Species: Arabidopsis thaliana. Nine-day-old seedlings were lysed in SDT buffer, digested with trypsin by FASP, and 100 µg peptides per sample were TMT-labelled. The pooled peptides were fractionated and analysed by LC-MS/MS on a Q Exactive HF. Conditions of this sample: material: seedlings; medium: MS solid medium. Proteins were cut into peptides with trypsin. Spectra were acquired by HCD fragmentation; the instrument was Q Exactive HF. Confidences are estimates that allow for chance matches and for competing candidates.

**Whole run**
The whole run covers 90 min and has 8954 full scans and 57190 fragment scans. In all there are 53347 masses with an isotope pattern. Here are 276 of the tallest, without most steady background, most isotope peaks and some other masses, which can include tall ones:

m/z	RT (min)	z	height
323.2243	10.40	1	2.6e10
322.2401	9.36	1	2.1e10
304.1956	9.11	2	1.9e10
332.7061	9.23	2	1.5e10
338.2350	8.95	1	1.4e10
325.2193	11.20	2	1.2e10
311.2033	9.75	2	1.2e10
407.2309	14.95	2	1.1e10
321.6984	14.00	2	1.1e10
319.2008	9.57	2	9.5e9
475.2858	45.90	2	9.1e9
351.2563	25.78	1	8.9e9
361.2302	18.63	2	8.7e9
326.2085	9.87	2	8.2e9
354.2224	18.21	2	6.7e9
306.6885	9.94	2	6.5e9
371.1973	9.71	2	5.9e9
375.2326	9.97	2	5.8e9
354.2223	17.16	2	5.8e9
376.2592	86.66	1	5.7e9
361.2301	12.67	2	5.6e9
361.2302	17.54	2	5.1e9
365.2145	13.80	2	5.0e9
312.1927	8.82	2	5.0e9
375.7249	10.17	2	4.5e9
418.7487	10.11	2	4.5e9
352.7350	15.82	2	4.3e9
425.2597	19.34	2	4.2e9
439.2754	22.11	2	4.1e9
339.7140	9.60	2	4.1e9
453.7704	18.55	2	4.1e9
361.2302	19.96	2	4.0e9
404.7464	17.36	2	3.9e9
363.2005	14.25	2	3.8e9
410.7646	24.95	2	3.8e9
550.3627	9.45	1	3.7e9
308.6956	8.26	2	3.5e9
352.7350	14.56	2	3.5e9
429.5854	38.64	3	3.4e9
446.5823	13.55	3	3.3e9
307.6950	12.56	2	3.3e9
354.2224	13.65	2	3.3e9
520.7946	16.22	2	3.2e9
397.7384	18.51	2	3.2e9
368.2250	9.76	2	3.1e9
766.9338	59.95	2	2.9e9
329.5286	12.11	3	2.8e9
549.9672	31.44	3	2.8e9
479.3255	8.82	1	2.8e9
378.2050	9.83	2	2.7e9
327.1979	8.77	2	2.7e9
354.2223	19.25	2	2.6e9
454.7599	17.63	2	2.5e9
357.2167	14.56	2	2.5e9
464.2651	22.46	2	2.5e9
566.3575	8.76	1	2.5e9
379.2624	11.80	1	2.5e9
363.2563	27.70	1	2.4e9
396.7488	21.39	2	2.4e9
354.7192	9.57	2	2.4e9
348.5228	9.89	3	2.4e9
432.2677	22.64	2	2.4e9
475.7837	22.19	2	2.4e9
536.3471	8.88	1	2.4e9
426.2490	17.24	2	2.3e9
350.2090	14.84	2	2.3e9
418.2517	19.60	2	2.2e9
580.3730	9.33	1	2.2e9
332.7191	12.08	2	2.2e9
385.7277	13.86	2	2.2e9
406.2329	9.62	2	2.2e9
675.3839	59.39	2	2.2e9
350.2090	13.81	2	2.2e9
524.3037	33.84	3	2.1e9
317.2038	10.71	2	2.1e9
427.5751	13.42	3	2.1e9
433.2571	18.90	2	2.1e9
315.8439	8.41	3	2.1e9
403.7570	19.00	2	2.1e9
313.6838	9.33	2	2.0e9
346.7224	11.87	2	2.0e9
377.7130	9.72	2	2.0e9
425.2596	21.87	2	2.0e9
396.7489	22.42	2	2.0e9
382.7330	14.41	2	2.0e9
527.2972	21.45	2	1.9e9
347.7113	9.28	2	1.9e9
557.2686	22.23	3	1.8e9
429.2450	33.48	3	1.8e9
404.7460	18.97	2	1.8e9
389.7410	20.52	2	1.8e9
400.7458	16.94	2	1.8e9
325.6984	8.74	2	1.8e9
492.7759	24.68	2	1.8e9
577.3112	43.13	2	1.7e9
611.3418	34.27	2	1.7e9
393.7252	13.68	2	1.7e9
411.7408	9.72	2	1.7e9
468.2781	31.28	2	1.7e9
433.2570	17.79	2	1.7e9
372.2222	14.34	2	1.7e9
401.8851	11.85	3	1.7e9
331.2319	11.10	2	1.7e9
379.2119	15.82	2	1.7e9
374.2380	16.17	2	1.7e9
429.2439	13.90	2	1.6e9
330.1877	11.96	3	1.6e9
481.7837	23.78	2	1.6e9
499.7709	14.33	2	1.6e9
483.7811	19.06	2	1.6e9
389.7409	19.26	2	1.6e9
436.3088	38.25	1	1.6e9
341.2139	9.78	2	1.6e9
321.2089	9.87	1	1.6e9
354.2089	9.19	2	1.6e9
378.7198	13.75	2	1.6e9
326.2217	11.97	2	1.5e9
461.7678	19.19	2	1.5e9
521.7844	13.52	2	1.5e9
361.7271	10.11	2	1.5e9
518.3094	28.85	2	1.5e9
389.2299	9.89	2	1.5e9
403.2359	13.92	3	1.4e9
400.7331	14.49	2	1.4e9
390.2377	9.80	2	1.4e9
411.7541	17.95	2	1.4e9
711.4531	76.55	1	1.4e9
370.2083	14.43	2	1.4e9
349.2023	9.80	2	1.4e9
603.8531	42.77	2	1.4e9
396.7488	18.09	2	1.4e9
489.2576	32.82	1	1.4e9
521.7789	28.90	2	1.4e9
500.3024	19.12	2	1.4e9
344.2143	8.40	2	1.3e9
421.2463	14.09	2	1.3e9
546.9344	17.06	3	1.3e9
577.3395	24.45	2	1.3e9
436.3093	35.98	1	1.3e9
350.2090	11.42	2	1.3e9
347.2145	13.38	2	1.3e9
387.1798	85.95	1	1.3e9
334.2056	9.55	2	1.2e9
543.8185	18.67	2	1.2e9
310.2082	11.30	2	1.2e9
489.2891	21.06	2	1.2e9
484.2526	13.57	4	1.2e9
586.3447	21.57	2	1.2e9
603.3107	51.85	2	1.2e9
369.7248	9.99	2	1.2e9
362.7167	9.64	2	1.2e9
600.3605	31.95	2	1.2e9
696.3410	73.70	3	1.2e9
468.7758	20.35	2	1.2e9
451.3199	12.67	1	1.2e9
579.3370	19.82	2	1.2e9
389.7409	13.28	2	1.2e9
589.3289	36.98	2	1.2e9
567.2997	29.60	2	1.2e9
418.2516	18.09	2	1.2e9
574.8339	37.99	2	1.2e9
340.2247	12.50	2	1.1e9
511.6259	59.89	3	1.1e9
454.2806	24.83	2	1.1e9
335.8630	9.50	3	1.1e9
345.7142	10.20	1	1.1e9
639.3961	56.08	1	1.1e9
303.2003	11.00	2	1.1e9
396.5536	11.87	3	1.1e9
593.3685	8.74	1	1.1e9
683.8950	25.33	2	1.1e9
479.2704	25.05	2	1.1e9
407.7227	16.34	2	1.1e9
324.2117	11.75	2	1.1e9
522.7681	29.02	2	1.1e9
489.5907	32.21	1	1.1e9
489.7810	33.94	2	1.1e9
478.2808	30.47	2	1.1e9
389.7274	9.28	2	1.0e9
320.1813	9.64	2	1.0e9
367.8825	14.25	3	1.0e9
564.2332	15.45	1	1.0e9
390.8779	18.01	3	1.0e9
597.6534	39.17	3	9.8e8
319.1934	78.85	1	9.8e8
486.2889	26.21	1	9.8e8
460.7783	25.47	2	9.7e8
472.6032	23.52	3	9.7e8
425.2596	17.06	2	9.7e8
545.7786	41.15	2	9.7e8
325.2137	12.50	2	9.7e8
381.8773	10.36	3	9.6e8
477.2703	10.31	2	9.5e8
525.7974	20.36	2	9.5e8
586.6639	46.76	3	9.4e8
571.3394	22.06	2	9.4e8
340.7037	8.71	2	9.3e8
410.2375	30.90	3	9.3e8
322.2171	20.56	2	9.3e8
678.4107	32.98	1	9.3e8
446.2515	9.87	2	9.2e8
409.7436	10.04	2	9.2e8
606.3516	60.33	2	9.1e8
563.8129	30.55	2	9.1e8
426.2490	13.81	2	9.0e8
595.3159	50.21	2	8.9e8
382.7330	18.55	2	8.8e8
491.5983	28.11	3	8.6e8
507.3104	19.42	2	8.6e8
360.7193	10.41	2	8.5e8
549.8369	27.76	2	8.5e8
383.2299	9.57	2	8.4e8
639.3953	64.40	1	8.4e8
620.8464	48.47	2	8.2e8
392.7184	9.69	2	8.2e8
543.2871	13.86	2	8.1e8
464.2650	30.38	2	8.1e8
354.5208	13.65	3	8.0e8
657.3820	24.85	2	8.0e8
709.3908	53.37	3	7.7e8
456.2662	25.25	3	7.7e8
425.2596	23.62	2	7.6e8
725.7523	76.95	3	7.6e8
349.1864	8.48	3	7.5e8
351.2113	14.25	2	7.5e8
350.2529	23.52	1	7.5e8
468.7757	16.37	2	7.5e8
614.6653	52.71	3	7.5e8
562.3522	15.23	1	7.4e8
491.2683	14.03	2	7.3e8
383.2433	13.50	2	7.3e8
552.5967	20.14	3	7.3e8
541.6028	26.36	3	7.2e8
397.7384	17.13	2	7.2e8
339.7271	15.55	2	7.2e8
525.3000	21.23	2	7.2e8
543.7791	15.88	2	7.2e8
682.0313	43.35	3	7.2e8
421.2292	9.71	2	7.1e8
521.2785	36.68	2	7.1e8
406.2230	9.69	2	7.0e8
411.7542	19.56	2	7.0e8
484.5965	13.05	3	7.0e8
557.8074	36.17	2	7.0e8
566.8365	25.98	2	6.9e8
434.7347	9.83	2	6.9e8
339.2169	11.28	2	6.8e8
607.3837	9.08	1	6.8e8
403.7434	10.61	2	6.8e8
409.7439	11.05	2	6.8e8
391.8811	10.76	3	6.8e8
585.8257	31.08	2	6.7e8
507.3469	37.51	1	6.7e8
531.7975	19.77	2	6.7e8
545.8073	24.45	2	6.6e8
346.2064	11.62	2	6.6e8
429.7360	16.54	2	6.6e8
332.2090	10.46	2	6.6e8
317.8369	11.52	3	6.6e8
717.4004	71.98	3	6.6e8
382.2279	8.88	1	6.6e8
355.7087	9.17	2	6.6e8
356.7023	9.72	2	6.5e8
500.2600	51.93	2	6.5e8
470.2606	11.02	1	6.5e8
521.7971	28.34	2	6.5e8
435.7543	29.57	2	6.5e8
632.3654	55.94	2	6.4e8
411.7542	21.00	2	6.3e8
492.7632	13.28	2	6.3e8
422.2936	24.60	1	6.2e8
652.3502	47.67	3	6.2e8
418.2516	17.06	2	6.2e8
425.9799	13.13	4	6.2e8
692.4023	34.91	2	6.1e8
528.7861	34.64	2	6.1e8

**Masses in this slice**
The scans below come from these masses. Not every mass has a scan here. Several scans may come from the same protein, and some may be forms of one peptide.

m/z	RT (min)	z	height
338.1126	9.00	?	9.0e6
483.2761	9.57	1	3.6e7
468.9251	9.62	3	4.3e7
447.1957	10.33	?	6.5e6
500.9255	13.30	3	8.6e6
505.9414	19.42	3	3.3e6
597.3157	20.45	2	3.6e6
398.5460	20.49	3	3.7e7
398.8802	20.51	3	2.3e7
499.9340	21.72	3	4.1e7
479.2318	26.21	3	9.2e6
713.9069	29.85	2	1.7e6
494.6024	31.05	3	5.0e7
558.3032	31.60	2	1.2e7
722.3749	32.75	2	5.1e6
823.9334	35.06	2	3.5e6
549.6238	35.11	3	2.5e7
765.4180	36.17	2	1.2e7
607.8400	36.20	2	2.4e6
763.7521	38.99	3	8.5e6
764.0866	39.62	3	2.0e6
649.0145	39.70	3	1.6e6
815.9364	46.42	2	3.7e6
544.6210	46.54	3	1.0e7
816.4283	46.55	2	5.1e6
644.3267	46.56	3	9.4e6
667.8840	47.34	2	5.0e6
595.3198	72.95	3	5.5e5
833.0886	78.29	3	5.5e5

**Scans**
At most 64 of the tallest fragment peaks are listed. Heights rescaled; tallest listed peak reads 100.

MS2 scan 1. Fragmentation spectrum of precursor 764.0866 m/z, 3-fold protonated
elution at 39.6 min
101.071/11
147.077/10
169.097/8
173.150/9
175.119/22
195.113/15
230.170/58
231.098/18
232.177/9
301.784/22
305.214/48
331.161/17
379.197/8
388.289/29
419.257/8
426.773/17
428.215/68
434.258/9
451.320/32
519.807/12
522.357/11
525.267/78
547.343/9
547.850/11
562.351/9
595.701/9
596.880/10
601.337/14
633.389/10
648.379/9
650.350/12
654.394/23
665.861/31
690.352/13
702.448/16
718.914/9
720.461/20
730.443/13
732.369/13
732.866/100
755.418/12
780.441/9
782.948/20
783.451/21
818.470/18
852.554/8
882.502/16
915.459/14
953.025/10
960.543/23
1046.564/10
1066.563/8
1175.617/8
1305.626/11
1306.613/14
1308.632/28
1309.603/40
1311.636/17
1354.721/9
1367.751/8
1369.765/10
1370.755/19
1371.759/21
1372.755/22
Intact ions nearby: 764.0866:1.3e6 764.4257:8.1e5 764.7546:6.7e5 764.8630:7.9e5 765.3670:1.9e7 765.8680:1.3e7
Suggested sequence: (tmtpro)-EVQK(tmtpro)VDEQAQPPPSQ picked at isotope +2
Posterior probability: 99%
Protein: 14-3-3-like protein GF14 upsilon (GRF5, P42645)
Peak identities: 101.071 = Imm-Q; 147.077 = y1; 305.214 = intact tag; 331.161 = y3; 379.197 = internal-PPPS; 428.215 = y4; 434.258 = b1; 525.267 = y5; 547.343 = b4++; 547.850 = b4++ isotope; 596.880 = b5++; 633.389 = a3; 654.394 = b6++; 718.914 = b7++; 782.948 = b8++; 783.451 = b8++ isotope; 818.470 = b9++; 882.502 = b10++

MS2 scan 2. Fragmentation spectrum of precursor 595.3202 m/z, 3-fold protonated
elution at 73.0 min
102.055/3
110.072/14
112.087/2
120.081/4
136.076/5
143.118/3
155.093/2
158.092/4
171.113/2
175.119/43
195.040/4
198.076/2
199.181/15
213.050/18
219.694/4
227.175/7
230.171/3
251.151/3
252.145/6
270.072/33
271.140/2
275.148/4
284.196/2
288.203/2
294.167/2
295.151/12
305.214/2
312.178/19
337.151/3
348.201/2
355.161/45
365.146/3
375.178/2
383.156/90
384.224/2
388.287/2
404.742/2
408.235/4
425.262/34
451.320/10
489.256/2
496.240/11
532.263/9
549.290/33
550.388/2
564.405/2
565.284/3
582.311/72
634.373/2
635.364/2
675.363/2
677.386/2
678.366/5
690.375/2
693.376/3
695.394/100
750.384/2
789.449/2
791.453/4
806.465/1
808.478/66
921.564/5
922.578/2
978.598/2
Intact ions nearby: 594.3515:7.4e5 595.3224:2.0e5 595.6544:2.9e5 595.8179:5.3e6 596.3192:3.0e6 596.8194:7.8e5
Suggested sequence: (tmtpro)-ETASIVEEGEFLR
Posterior probability: 90%
Protein: Uncharacterized protein (C24_LOCUS17372, A0A5S9XQL1)
Peak identities: 102.055 = Imm-E; 112.087 = Imm-R-NH3; 120.081 = Imm-F; 158.092 = y1-NH3; 175.119 = y1; 288.203 = y2; 305.214 = intact tag; 675.363 = b4-H2O; 693.376 = b4; 750.384 = y6; 806.465 = b5

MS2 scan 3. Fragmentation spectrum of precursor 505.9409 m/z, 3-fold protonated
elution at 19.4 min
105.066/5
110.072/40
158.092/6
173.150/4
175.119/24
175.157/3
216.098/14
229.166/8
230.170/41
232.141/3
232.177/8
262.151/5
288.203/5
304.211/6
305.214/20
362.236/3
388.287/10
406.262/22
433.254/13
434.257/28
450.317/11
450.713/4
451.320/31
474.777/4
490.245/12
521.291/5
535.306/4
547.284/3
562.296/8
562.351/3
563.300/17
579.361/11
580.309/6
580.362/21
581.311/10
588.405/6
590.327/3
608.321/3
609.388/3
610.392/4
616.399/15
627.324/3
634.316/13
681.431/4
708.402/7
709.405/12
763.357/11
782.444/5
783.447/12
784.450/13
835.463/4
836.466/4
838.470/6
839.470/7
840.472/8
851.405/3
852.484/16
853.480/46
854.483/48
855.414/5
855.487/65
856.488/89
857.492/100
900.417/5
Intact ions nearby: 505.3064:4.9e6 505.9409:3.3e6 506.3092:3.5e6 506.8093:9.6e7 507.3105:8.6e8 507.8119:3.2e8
Suggested sequence: (tmtpro)-TPIHESAATER
Posterior probability: 99%
Protein: hypothetical protein (AT9943_LOCUS7267, A0A7G2EBR4)
Peak identities: 110.072 = Imm-H; 158.092 = y1-NH3; 175.119 = y1; 305.214 = intact tag; 406.262 = b1; 450.713 = y8++; 547.284 = y5; 588.405 = a3; 616.399 = b3; 634.316 = y6; 763.357 = y7; 900.417 = y8

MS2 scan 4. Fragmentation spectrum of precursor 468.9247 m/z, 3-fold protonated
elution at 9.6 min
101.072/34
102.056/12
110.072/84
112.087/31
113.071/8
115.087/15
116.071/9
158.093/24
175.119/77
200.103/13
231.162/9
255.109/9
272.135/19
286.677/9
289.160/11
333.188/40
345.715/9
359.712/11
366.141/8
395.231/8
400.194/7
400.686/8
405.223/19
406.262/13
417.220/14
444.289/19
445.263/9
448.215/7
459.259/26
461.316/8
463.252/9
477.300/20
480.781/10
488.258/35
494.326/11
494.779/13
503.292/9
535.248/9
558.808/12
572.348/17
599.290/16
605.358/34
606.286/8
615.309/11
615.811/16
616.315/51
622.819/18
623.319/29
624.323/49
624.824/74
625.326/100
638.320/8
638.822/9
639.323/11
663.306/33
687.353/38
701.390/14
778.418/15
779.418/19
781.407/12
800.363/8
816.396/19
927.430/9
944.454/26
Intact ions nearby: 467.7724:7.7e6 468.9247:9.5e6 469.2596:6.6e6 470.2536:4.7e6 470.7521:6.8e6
Suggested sequence: (tmtpro)-RQEAQAQNR
Posterior probability: 99%
Protein: Pre-mRNA-processing-splicing factor 8A (PRP8A, Q9SSD2) (or a close relative)
Peak identities: 101.072 = Imm-Q; 102.056 = Imm-E; 112.087 = Imm-R-NH3; 158.093 = y1-NH3; 175.119 = y1; 231.162 = b1++; 272.135 = y2-NH3; 286.677 = b2-NH3++; 289.160 = y2; 359.712 = b3++; 395.231 = b4++; 400.194 = y3-NH3; 417.220 = y3; 459.259 = b5++; 461.316 = b1; 463.252 = precursor-NH3+++; 488.258 = y4; 494.779 = b6++; 558.808 = b7++; 572.348 = b2-NH3; 599.290 = y5-NH3; 616.315 = y5; 687.353 = y6; 701.390 = b3-NH3; 816.396 = y7; 927.430 = y8-NH3; 944.454 = y8

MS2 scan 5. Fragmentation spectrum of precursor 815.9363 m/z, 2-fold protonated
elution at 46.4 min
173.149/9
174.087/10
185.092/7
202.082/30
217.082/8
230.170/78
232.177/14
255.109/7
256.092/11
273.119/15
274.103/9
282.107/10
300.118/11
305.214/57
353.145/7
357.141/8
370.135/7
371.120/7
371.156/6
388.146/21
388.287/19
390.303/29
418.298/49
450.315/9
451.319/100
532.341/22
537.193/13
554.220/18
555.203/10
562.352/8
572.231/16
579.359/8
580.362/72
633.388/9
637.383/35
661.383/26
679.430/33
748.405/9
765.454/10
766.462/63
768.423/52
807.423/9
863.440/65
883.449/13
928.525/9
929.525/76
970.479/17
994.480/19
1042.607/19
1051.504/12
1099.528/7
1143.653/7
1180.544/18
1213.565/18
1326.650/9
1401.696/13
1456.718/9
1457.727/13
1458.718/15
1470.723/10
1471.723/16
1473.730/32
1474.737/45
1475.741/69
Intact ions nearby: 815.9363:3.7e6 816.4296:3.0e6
Suggested sequence: (tmtpro)-LNESDMGEK(tmtpro)
Posterior probability: 99%
Protein: Elongation factor P (EF-P) family protein (At3g08740, A0A654F590)
Peak identities: 217.082 = internal-ES; 305.214 = intact tag; 390.303 = a1; 418.298 = b1; 451.319 = y1; 532.341 = b2; 562.352 = y2-H2O; 580.362 = y2; 633.388 = a3; 637.383 = y3; 661.383 = b3; 768.423 = y4; 807.423 = precursor-NH3++; 863.440 = b5; 883.449 = y5; 970.479 = y6; 994.480 = b6; 1051.504 = b7; 1099.528 = y7; 1180.544 = b8; 1213.565 = y8

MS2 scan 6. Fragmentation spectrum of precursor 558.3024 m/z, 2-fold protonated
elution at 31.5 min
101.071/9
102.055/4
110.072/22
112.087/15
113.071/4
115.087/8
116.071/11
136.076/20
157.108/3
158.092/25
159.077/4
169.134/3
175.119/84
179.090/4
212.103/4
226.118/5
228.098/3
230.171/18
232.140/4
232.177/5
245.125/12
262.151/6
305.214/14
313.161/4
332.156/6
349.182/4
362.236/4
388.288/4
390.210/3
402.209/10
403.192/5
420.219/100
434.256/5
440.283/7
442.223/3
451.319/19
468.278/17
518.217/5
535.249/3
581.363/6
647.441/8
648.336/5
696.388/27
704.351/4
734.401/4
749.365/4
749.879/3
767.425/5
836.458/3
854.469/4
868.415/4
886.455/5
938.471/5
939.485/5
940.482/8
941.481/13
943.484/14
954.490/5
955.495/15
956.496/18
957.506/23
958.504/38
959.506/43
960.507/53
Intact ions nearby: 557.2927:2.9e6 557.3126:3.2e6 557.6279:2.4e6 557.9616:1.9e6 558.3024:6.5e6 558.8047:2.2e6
Suggested sequence: (tmtpro)-YIDASSR
Posterior probability: 99%
Protein: Pescadillo homolog (PES, Q9LYK7)
Peak identities: 112.087 = Imm-R-NH3; 136.076 = Imm-Y; 157.108 = y1-H2O; 158.092 = y1-NH3; 159.077 = internal-AS; 175.119 = y1; 245.125 = y2-NH3; 262.151 = y2; 305.214 = intact tag; 332.156 = y3-NH3; 349.182 = y3; 402.209 = y4-H2O; 403.192 = y4-NH3; 420.219 = y4; 440.283 = a1; 468.278 = b1; 518.217 = y5-NH3; 535.249 = y5; 581.363 = b2; 648.336 = y6; 696.388 = b3; 767.425 = b4; 836.458 = b5-H2O; 854.469 = b5; 941.481 = b6

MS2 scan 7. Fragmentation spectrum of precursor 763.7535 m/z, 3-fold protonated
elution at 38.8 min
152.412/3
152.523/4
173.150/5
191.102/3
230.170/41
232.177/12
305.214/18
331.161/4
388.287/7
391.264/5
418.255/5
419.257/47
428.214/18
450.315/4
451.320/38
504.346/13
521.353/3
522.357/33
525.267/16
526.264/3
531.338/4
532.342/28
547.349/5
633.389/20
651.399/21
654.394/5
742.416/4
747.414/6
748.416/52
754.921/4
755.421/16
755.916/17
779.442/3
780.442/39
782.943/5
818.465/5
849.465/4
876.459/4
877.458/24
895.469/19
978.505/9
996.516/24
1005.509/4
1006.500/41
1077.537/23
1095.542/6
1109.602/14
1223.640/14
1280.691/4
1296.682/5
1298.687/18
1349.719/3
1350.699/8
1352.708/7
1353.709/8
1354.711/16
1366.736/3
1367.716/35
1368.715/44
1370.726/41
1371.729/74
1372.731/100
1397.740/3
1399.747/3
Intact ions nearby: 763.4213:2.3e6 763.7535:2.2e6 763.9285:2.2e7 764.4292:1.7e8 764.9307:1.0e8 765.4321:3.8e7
Suggested sequence: (tmtpro)-EVQK(tmtpro)VDEQAQPPPSQ picked at isotope +1
Posterior probability: 80%
Not ruled out: other [20%]
Protein: 14-3-3-like protein GF14 upsilon (GRF5, P42645), if the peptide is right
Peak identities: 305.214 = intact tag; 331.161 = y3; 428.214 = y4; 525.267 = y5; 547.349 = b4++; 633.389 = a3; 654.394 = b6++; 782.943 = b8++; 818.465 = b9++

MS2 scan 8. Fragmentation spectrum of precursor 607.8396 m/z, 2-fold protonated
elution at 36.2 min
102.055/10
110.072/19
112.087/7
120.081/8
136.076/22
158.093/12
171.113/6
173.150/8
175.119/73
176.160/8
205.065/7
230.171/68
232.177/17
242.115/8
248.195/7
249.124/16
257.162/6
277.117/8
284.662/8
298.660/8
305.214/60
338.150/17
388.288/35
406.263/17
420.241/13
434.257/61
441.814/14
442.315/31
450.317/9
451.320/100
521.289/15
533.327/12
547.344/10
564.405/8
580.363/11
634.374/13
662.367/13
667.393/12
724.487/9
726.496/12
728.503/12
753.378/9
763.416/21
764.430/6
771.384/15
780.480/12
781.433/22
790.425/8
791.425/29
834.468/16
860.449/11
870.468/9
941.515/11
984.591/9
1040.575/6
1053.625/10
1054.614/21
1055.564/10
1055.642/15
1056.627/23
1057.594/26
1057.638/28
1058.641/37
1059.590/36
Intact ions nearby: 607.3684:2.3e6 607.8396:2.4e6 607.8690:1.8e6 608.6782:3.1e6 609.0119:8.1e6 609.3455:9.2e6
Suggested sequence: (tmtpro)-ESYSVAVR
Posterior probability: 99%
Protein: Pre-mRNA-processing-splicing factor 8A (PRP8A, Q9SSD2)
Peak identities: 102.055 = Imm-E; 112.087 = Imm-R-NH3; 136.076 = Imm-Y; 158.093 = y1-NH3; 175.119 = y1; 257.162 = y2-NH3; 305.214 = intact tag; 406.263 = a1; 434.257 = b1; 521.289 = b2; 753.378 = b4-H2O; 763.416 = y7-H2O; 771.384 = b4

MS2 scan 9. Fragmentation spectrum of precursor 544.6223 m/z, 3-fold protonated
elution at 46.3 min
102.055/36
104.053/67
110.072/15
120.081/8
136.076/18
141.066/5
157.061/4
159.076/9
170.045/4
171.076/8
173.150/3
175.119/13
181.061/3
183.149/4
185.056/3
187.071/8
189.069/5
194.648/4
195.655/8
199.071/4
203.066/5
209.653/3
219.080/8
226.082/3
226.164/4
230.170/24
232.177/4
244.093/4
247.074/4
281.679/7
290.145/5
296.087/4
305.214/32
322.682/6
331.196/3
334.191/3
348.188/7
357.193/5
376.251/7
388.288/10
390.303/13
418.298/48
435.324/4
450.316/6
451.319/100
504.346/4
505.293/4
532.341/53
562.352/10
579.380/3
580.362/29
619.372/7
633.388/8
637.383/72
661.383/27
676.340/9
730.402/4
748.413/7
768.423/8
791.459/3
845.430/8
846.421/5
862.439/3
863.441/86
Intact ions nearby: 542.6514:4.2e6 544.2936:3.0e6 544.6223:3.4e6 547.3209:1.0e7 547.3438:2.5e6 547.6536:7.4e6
Suggested sequence: (tmtpro)-LNESDMGEK(tmtpro) picked at isotope +1
Posterior probability: 90%
Protein: Elongation factor P (EF-P) family protein (At3g08740, A0A654F590)
Peak identities: 102.055 = Imm-E; 104.053 = Imm-M; 159.076 = internal-GE-CO; 185.056 = internal-SD-H2O; 187.071 = internal-GE; 189.069 = internal-MG; 203.066 = internal-SD; 219.080 = internal-DM-CO; 226.082 = internal-NE-H2O; 226.164 = y1++; 244.093 = internal-NE; 247.074 = internal-DM; 281.679 = y2-H2O++; 305.214 = intact tag; 390.303 = a1; 418.298 = b1; 451.319 = y1; 504.346 = a2; 532.341 = b2; 562.352 = y2-H2O; 580.362 = y2; 619.372 = y3-H2O; 633.388 = a3; 637.383 = y3; 661.383 = b3; 730.402 = b4-H2O; 748.413 = b4; 768.423 = y4; 845.430 = b5-H2O; 846.421 = b5-NH3; 863.441 = b5

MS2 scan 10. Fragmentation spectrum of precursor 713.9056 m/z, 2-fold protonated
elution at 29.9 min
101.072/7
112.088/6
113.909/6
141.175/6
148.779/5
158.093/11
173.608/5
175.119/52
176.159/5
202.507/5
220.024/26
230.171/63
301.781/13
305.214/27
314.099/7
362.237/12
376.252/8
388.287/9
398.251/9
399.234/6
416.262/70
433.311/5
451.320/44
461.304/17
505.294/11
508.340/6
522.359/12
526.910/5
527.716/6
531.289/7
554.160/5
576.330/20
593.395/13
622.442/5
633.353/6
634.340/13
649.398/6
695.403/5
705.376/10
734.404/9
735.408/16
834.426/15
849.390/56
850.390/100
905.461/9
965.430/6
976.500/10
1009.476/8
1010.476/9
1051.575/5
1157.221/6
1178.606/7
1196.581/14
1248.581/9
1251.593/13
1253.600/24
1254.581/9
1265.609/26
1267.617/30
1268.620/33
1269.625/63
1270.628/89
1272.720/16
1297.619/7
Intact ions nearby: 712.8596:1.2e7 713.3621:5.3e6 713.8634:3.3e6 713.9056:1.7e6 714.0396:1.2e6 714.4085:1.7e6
Suggested sequence: (tmtpro)-AEEAEAAK(tmtpro)
Posterior probability: 90%
Protein: Pescadillo homolog (PES, Q9LYK7)
Peak identities: 305.214 = intact tag; 376.252 = b1; 433.311 = y1-H2O; 451.320 = y1; 505.294 = b2; 522.359 = y2; 593.395 = y3; 634.340 = b3; 705.376 = b4; 834.426 = b5; 905.461 = b6; 976.500 = b7; 1051.575 = y7

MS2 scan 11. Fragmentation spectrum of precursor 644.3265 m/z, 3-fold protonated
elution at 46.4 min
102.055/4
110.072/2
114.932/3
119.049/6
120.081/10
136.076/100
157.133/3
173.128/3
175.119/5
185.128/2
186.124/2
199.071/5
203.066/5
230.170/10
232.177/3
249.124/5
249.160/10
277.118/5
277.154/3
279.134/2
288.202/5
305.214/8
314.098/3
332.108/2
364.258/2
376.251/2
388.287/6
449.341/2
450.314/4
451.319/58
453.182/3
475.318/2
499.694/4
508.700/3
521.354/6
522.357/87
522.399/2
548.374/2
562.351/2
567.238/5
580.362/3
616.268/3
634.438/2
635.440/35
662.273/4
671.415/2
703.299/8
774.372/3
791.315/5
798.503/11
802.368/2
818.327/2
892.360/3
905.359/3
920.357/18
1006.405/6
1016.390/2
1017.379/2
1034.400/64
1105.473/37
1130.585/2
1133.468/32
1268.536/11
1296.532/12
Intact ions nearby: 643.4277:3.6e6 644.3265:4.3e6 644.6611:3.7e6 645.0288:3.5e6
Suggested sequence: (ac)-SSDSSREENVYLAK(tmtpro)
Posterior probability: 99%
Protein: 14-3-3-like protein GF14 upsilon (GRF5, P42645)
Peak identities: 102.055 = a1; 136.076 = Imm-Y; 157.133 = internal-LA-CO; 185.128 = internal-LA; 199.071 = b2-H2O; 203.066 = internal-SD; 249.160 = internal-YL-CO; 277.154 = internal-YL; 305.214 = intact tag; 314.098 = b3-H2O; 332.108 = b3; 451.319 = y1; 508.700 = b9-H2O++; 522.357 = y2; 567.238 = b10++; 635.440 = y3; 662.273 = b6; 791.315 = b7; 798.503 = y4; 892.360 = a8; 920.357 = b8; 1006.405 = a9; 1016.390 = b9-H2O; 1017.379 = b9-NH3; 1034.400 = b9; 1105.473 = a10; 1133.468 = b10; 1268.536 = a11; 1296.532 = b11

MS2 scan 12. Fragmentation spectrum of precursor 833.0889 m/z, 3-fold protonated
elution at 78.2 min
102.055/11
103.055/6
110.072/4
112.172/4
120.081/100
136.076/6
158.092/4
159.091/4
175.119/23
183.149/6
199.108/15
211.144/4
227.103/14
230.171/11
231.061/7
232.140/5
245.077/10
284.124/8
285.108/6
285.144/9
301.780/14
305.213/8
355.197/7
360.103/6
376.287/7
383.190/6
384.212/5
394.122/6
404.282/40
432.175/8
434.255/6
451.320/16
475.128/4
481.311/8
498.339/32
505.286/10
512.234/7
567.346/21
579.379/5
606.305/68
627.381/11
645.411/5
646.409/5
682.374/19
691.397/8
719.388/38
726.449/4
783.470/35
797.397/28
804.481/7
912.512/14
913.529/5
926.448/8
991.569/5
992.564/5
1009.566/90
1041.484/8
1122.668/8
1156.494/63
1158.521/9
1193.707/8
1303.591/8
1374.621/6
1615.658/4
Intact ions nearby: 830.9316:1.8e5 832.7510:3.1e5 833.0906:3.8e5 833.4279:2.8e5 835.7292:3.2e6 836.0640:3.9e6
Suggested sequence: (tmtpro)-VYDDEDDFALPEGVEPLLR picked at isotope +1
Posterior probability: 99%
Protein: Pre-mRNA-processing-splicing factor 8A (PRP8A, Q9SSD2)
Peak identities: 102.055 = Imm-E; 120.081 = Imm-F; 136.076 = Imm-Y; 158.092 = y1-NH3; 175.119 = y1; 183.149 = internal-LP-CO; 199.108 = internal-PE-CO; 211.144 = internal-LP; 227.103 = internal-PE; 231.061 = internal-DD; 245.077 = internal-DE; 284.124 = internal-PEG; 305.213 = intact tag; 360.103 = internal-DDE; 376.287 = a1; 383.190 = internal-PEGV; 394.122 = internal-YDD; 404.282 = b1; 475.128 = internal-DDED; 481.311 = y4-NH3; 498.339 = y4; 505.286 = y9++; 512.234 = internal-PEGVE; 567.346 = b2; 627.381 = y5; 682.374 = b3; 719.388 = y13-H2O++; 726.449 = y6; 783.470 = y7; 797.397 = b4; 912.512 = y8; 926.448 = b5; 991.569 = y9-H2O; 992.564 = y9-H2O isotope; 1009.566 = y9; 1156.494 = b7

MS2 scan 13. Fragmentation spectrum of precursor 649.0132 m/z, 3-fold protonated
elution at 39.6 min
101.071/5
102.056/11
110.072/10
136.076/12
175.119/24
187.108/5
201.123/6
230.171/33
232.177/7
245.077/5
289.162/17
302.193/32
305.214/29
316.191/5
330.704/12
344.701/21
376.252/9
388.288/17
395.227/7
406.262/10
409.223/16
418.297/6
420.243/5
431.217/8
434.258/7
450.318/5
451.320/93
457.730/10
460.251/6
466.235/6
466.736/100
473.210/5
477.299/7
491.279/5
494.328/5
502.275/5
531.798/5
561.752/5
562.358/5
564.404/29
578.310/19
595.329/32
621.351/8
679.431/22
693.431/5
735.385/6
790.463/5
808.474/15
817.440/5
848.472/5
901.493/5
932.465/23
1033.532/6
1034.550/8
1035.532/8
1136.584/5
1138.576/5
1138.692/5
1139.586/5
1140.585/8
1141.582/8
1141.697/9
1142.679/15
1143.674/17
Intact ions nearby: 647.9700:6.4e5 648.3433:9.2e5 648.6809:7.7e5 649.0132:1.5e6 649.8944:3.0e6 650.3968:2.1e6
Suggested sequence: (tmtpro)-ATPC(cam)TTSNEDLK(tmtpro)
Posterior probability: 85%
Not ruled out: other [15%]
Peak identities: 102.056 = Imm-E; 305.214 = intact tag; 376.252 = b1; 451.320 = y1; 477.299 = b2; 564.404 = y2; 679.431 = y3; 790.463 = y4-H2O; 808.474 = y4

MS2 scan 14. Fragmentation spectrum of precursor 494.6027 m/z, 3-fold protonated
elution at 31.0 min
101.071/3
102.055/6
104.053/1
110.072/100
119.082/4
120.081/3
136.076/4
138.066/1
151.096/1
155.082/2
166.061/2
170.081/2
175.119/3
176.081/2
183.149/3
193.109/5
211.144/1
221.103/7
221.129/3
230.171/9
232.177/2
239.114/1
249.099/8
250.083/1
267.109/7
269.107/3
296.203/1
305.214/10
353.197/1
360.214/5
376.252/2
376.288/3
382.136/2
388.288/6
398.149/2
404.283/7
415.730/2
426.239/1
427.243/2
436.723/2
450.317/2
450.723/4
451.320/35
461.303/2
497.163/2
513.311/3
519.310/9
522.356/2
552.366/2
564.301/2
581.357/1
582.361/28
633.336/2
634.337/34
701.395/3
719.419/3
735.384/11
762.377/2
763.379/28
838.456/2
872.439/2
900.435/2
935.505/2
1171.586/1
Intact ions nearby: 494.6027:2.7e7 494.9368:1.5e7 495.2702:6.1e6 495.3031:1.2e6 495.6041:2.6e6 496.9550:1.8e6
Suggested sequence: (tmtpro)-VDDEHMK(tmtpro)
Posterior probability: 99%
Protein: Pre-mRNA-processing-splicing factor 8A (PRP8A, Q9SSD2)
Peak identities: 102.055 = Imm-E; 104.053 = Imm-M; 110.072 = Imm-H; 239.114 = internal-EH-CO; 249.099 = internal-EH-H2O; 267.109 = internal-EH; 269.107 = internal-HM; 305.214 = intact tag; 360.214 = y3++; 376.288 = a1; 382.136 = internal-DEH; 398.149 = internal-EHM; 404.283 = b1; 415.730 = y4-H2O++; 450.723 = b5++; 451.320 = y1; 497.163 = internal-DDEH; 519.310 = b2; 582.361 = y2; 634.337 = b3; 719.419 = y3; 735.384 = a4; 763.379 = b4; 872.439 = a5; 900.435 = b5

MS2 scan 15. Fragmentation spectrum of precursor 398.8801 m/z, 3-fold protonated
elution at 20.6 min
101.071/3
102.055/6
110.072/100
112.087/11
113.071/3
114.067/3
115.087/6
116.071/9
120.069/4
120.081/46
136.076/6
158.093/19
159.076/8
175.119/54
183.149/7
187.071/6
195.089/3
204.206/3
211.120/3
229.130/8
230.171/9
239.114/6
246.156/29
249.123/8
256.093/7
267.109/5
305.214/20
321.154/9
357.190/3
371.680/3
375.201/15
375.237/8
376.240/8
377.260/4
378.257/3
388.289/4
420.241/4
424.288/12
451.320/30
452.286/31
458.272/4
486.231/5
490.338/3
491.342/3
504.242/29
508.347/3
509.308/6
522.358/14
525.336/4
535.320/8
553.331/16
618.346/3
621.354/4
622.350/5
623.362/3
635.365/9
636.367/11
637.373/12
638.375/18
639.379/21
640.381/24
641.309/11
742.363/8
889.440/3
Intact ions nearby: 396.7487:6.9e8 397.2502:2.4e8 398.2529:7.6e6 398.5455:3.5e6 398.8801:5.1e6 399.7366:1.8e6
Suggested sequence: (tmtpro)-FTHEEAR picked at isotope +1
Posterior probability: 99%
Protein: Pre-mRNA-processing-splicing factor 8A (PRP8A, Q9SSD2) (or a close relative)
Peak identities: 102.055 = Imm-E; 110.072 = Imm-H; 112.087 = Imm-R-NH3; 120.081 = Imm-F; 158.093 = y1-NH3; 175.119 = y1; 211.120 = internal-TH-CO; 229.130 = y2-NH3; 239.114 = internal-TH; 246.156 = y2; 267.109 = internal-HE; 305.214 = intact tag; 321.154 = y5++; 357.190 = y3-H2O; 371.680 = y6++; 375.201 = y3; 424.288 = a1; 452.286 = b1; 486.231 = y4-H2O; 504.242 = y4; 525.336 = a2; 535.320 = b2-H2O; 553.331 = b2

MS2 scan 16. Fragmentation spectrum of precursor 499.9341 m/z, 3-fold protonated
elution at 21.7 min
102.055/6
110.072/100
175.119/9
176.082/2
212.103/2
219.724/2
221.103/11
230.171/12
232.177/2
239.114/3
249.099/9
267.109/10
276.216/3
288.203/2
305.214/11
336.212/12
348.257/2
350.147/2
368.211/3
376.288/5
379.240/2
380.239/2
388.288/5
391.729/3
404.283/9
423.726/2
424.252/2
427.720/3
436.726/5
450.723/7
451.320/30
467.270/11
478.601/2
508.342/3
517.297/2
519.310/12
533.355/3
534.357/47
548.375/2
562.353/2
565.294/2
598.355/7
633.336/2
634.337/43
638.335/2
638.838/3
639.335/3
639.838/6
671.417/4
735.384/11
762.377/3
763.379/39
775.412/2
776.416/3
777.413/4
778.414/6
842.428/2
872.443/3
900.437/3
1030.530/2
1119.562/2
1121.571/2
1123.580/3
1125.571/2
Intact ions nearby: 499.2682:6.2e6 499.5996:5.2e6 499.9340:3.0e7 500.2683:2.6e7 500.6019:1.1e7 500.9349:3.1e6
Compared with scan 14, this peptide measures about 15.99 Da heavier. Recurring here: that scan's b1, b2, b3, b4, b5, b5++ and y1. Shifted by that mass, divided by the ion's charge: that scan's y2 to 598.355, y3++ to 368.211.
Suggested sequence: (tmtpro)-VDDEHM(ox)K(tmtpro)
Posterior probability: 99%
Protein: Pre-mRNA-processing-splicing factor 8A (PRP8A, Q9SSD2)
Peak identities: 102.055 = Imm-E; 110.072 = Imm-H; 239.114 = internal-EH-CO; 249.099 = internal-EH-H2O; 267.109 = internal-EH; 305.214 = intact tag; 336.212 = y3-CH4SO++; 368.211 = y3++; 376.288 = a1; 404.283 = b1; 423.726 = y4-H2O++; 450.723 = b5++; 451.320 = y1; 478.601 = precursor-CH4SO+++; 519.310 = b2; 534.357 = y2-CH4SO; 598.355 = y2; 634.337 = b3; 671.417 = y3-CH4SO; 735.384 = a4; 763.379 = b4; 872.443 = a5; 900.437 = b5

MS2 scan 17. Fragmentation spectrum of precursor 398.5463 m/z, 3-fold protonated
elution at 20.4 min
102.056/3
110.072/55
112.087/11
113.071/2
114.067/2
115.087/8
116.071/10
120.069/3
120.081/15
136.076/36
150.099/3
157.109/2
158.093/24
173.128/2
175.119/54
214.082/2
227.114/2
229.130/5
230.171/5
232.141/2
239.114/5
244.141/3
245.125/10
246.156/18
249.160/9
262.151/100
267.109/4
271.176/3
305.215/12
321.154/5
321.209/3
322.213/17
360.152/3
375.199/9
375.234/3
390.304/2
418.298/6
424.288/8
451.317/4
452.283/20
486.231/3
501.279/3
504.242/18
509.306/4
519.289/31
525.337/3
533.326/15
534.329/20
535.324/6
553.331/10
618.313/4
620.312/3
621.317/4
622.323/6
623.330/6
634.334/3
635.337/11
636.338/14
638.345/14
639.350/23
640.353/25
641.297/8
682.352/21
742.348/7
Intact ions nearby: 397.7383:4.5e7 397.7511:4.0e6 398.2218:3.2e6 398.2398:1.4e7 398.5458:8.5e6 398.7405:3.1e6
Suggested sequence: (tmtpro)-FTHEEAR
Posterior probability: 99%
Protein: Pre-mRNA-processing-splicing factor 8A (PRP8A, Q9SSD2) (or a close relative)
Peak identities: 102.056 = Imm-E; 110.072 = Imm-H; 112.087 = Imm-R-NH3; 120.081 = Imm-F; 157.109 = y1-H2O; 158.093 = y1-NH3; 175.119 = y1; 229.130 = y2-NH3; 246.156 = y2; 305.215 = intact tag; 321.154 = y5++; 375.199 = y3; 424.288 = a1; 452.283 = b1; 486.231 = y4-H2O; 504.242 = y4; 525.337 = a2; 535.324 = b2-H2O; 553.331 = b2; 641.297 = y5; 742.348 = y6

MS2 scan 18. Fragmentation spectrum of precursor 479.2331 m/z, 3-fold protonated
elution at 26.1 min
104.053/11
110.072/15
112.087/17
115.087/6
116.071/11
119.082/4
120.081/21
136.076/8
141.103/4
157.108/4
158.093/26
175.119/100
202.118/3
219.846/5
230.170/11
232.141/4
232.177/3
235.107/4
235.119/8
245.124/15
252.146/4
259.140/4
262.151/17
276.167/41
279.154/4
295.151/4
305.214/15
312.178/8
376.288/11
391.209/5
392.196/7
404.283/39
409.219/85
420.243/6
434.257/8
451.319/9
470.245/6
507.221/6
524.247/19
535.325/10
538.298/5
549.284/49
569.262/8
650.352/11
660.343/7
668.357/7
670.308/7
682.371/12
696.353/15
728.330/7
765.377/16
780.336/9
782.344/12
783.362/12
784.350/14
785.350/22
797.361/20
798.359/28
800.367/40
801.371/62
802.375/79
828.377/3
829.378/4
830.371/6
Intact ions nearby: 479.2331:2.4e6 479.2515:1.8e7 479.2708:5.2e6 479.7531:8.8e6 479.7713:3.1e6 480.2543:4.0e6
Suggested sequence: (tmtpro)-VMDDTC(cam)PHR picked at isotope +1
Posterior probability: 99%
Protein: Protochlorophyllide-dependent translocon component 52, chloroplastic (PTC52, Q8W496)
Peak identities: 104.053 = Imm-M; 110.072 = Imm-H; 112.087 = Imm-R-NH3; 157.108 = y1-H2O; 158.093 = y1-NH3; 175.119 = y1; 295.151 = y2-NH3; 305.214 = intact tag; 312.178 = y2; 376.288 = a1; 404.283 = b1; 535.325 = b2; 569.262 = y4; 650.352 = b3; 670.308 = y5; 765.377 = b4

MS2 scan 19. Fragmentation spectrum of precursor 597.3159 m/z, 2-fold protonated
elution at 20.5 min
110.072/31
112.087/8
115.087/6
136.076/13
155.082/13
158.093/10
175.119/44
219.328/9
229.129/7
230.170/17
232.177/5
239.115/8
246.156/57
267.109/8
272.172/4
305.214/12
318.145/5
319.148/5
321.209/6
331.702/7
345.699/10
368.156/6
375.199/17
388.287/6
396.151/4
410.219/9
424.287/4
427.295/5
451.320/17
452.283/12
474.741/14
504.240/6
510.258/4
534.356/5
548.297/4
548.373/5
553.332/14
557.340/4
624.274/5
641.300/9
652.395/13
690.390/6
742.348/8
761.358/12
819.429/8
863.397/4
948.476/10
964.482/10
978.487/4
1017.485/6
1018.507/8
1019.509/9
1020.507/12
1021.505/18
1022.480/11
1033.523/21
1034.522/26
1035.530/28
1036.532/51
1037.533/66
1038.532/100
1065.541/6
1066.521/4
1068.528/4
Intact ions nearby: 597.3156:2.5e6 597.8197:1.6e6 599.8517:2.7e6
The same neutral mass as scan 17, in a different charge state and at about the same time. Shared peaks include scan 17's b1, b2, y1, y2, y3, y4, y5 and y6.
Suggested sequence: (tmtpro)-FTHEEAR
Posterior probability: 99%
Protein: Pre-mRNA-processing-splicing factor 8A (PRP8A, Q9SSD2) (or a close relative)
Peak identities: 110.072 = Imm-H; 112.087 = Imm-R-NH3; 158.093 = y1-NH3; 175.119 = y1; 229.129 = y2-NH3; 246.156 = y2; 305.214 = intact tag; 368.156 = internal-THE; 375.199 = y3; 396.151 = internal-HEE; 410.219 = b4++; 424.287 = a1; 452.283 = b1; 474.741 = b5++; 504.240 = y4; 510.258 = b6++; 553.332 = b2; 624.274 = y5-NH3; 641.300 = y5; 690.390 = b3; 742.348 = y6; 819.429 = b4; 948.476 = b5; 1019.509 = b6

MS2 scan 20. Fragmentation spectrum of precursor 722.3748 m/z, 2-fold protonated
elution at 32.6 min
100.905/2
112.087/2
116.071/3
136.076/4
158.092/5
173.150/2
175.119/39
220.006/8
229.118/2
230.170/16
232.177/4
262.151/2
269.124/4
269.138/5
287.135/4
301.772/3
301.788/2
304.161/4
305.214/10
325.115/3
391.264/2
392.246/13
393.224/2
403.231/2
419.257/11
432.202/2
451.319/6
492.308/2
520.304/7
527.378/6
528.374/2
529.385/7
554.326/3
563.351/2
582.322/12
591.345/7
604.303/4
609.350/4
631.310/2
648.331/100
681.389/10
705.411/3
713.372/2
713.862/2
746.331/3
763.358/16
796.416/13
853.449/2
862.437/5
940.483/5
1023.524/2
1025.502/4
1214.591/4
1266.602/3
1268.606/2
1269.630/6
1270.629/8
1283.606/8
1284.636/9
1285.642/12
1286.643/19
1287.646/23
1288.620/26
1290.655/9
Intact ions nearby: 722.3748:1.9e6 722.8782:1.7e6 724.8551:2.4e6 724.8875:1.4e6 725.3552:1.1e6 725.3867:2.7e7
Suggested sequence: (tmtpro)-NYVN(deam)GSTVER
Posterior probability: 99%
Protein: Elongation factor P (EF-P) family protein (At3g08740, A0A654F590)
Peak identities: 112.087 = Imm-R-NH3; 136.076 = Imm-Y; 158.092 = y1-NH3; 175.119 = y1; 229.118 = internal-VE; 287.135 = y2-NH3; 304.161 = y2; 305.214 = intact tag; 391.264 = a1; 403.231 = y3; 419.257 = b1; 554.326 = a2; 582.322 = b2; 631.310 = y6-NH3; 648.331 = y6; 681.389 = b3; 713.372 = precursor-H2O++; 713.862 = precursor-NH3++; 746.331 = y7-NH3; 763.358 = y7; 796.416 = b4; 1025.502 = y9; 1269.630 = b9; 1270.629 = b9 isotope

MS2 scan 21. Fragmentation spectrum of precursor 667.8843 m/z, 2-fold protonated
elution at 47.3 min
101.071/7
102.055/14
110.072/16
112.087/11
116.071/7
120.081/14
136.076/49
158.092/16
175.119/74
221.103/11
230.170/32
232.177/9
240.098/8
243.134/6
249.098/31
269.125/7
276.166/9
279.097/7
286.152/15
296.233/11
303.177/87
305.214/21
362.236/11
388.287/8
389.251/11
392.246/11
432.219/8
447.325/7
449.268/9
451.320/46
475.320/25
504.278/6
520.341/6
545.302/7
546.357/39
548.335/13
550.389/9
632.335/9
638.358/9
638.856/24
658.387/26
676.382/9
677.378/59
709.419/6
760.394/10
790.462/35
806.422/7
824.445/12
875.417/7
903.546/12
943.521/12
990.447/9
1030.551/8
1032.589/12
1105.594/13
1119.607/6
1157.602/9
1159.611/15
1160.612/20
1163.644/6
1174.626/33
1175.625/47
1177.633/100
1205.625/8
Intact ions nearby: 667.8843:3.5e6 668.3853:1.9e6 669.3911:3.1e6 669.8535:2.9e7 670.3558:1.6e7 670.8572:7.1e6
Suggested sequence: (tmtpro)-SGVEIIEQR
Posterior probability: 99%
Protein: Pescadillo homolog (PES, Q9LYK7)
Peak identities: 101.071 = Imm-Q; 102.055 = Imm-E; 112.087 = Imm-R-NH3; 158.092 = y1-NH3; 175.119 = y1; 286.152 = y2-NH3; 303.177 = y2; 305.214 = intact tag; 392.246 = b1; 432.219 = y3; 449.268 = b2; 520.341 = a3; 545.302 = y4; 548.335 = b3; 658.387 = y5; 677.378 = b4; 790.462 = b5; 903.546 = b6; 943.521 = y8; 1032.589 = b7

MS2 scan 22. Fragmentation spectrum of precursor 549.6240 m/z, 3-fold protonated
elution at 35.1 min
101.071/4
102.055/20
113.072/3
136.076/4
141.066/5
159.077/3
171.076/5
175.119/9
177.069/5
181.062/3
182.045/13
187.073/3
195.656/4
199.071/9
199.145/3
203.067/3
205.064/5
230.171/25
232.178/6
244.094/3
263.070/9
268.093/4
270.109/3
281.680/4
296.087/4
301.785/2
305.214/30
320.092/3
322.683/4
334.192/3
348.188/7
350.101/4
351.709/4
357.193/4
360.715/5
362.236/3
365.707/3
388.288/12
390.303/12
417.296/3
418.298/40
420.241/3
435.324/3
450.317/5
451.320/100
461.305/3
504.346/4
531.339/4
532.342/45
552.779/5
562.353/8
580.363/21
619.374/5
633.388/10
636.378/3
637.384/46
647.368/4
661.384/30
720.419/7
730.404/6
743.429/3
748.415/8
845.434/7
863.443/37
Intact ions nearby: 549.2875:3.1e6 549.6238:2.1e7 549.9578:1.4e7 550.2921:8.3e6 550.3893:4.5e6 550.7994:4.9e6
Against scan 5, the neutral mass is about 15.99 Da heavier. Recurring here: that scan's b1, b2, b3, b5, y1, y2 and y3.
Suggested sequence: (tmtpro)-LNESDM(ox)GEK(tmtpro)
Posterior probability: 99%
Protein: Elongation factor P (EF-P) family protein (At3g08740, A0A654F590)
Peak identities: 102.055 = Imm-E; 159.077 = internal-GE-CO; 177.069 = internal-M(ox)G-CO; 187.073 = internal-GE; 203.067 = internal-SD; 205.064 = internal-M(ox)G; 244.094 = internal-NE; 263.070 = internal-DM(ox); 281.680 = y2-H2O++; 305.214 = intact tag; 320.092 = internal-DM(ox)G; 350.101 = internal-SDM(ox); 390.303 = a1; 418.298 = b1; 451.320 = y1; 504.346 = a2; 532.342 = b2; 562.353 = y2-H2O; 580.363 = y2; 619.374 = y3-H2O; 633.388 = a3; 637.384 = y3; 661.384 = b3; 720.419 = a4; 730.404 = b4-H2O; 748.415 = b4; 845.434 = b5-H2O; 863.443 = b5

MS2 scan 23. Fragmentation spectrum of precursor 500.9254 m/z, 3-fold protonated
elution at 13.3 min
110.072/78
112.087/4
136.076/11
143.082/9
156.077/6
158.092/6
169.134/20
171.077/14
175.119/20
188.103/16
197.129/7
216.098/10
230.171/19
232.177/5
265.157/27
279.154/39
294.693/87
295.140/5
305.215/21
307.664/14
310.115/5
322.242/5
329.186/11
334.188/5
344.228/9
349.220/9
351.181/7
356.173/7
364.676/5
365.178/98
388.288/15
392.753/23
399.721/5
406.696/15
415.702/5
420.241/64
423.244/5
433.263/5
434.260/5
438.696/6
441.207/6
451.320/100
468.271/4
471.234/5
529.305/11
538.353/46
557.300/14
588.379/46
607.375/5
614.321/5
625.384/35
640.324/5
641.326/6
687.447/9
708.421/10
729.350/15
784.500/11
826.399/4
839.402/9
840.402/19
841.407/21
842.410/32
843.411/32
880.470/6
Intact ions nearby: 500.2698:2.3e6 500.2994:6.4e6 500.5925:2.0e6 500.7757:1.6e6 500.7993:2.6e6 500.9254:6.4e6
Suggested sequence: (tmtpro)-DHGDM(ox)SSK(tmtpro)
Posterior probability: 99%
Protein: Pre-mRNA-processing-splicing factor 8A (PRP8A, Q9SSD2) (or a close relative)
Peak identities: 110.072 = Imm-H; 279.154 = b2++; 305.215 = intact tag; 307.664 = b3++; 310.115 = internal-HGD; 356.173 = b4-H2O++; 365.178 = b4++; 420.241 = b1; 438.696 = b5++; 451.320 = y1; 529.305 = a2; 538.353 = y2; 557.300 = b2; 607.375 = y3-H2O; 614.321 = b3; 625.384 = y3; 708.421 = y4-CH4SO; 729.350 = b4; 880.470 = y6-CH4SO

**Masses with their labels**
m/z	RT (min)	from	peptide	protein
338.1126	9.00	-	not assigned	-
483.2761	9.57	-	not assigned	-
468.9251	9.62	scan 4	(tmtpro)-RQEAQAQNR	PRP8A (or a close relative)
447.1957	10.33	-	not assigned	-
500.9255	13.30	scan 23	(tmtpro)-DHGDM(ox)SSK(tmtpro)	PRP8A (or a close relative)
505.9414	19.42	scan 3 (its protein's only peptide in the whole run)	(tmtpro)-TPIHESAATER	hypothetical protein (A0A7G2EBR4) (rests on one peptide)
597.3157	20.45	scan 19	(tmtpro)-FTHEEAR	PRP8A (or a close relative)
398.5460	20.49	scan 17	(tmtpro)-FTHEEAR	PRP8A (or a close relative)
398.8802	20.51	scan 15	(tmtpro)-FTHEEAR picked at isotope +1	PRP8A (or a close relative)
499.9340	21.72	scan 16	(tmtpro)-VDDEHM(ox)K(tmtpro)	PRP8A
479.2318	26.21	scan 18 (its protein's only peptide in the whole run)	(tmtpro)-VMDDTC(cam)PHR picked at isotope +1	PTC52 (rests on one peptide)
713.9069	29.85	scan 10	(tmtpro)-AEEAEAAK(tmtpro)	PES
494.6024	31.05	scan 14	(tmtpro)-VDDEHMK(tmtpro)	PRP8A
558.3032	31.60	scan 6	(tmtpro)-YIDASSR	PES
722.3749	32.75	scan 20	(tmtpro)-NYVN(deam)GSTVER	Elongation factor P (EF-P) family protein (A0A654F590)
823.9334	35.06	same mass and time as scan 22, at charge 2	(tmtpro)-LNESDM(ox)GEK(tmtpro)	Elongation factor P (EF-P) family protein (A0A654F590)
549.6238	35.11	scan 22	(tmtpro)-LNESDM(ox)GEK(tmtpro)	Elongation factor P (EF-P) family protein (A0A654F590)
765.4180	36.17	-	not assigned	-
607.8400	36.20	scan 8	(tmtpro)-ESYSVAVR	PRP8A
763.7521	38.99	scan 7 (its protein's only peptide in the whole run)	(tmtpro)-EVQK(tmtpro)VDEQAQPPPSQ picked at isotope +1 (uncertain)	GRF5, if the peptide is right (rests on one peptide)
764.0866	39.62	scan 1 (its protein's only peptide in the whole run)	(tmtpro)-EVQK(tmtpro)VDEQAQPPPSQ picked at isotope +2	GRF5 (rests on one peptide)
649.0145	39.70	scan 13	(tmtpro)-ATPC(cam)TTSNEDLK(tmtpro)	-
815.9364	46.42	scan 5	(tmtpro)-LNESDMGEK(tmtpro)	Elongation factor P (EF-P) family protein (A0A654F590)
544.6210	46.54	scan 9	(tmtpro)-LNESDMGEK(tmtpro) picked at isotope +1	Elongation factor P (EF-P) family protein (A0A654F590)
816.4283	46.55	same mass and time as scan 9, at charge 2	(tmtpro)-LNESDMGEK(tmtpro) picked at isotope +1	Elongation factor P (EF-P) family protein (A0A654F590)
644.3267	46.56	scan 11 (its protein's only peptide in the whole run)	(ac)-SSDSSREENVYLAK(tmtpro)	GRF5 (rests on one peptide)
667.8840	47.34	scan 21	(tmtpro)-SGVEIIEQR	PES
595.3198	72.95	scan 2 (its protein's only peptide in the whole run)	(tmtpro)-ETASIVEEGEFLR	Uncharacterized protein (A0A5S9XQL1) (rests on one peptide)
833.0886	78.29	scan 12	(tmtpro)-VYDDEDDFALPEGVEPLLR picked at isotope +1	PRP8A

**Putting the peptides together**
- Scans 1 and 11: 2 peptides of 14-3-3-like protein GF14 upsilon (GRF5, P42645). These scans cover residues 2-15 and 254-268 of its 268 residues. Scan 7 may belong here too.
- Scans 4, 8, 12, 14, 15, 16, 17, 19 and 23: 6 peptides of Pre-mRNA-processing-splicing factor 8A (PRP8A, Q9SSD2). These scans cover residues 96-103, 394-412, 871-878, 1124-1130, 1256-1262 and 1417-1425 of its 2359 residues. 3 of the peptides could also come from a close relative.
- Scans 5, 9, 20 and 22: 2 peptides of Elongation factor P (EF-P) family protein (At3g08740, A0A654F590). These scans cover residues 94-103 and 144-152 of its 236 residues.
- Scans 6, 10 and 21: 3 peptides of Pescadillo homolog (PES, Q9LYK7). These scans cover residues 266-272, 486-493 and 571-579 of its 590 residues.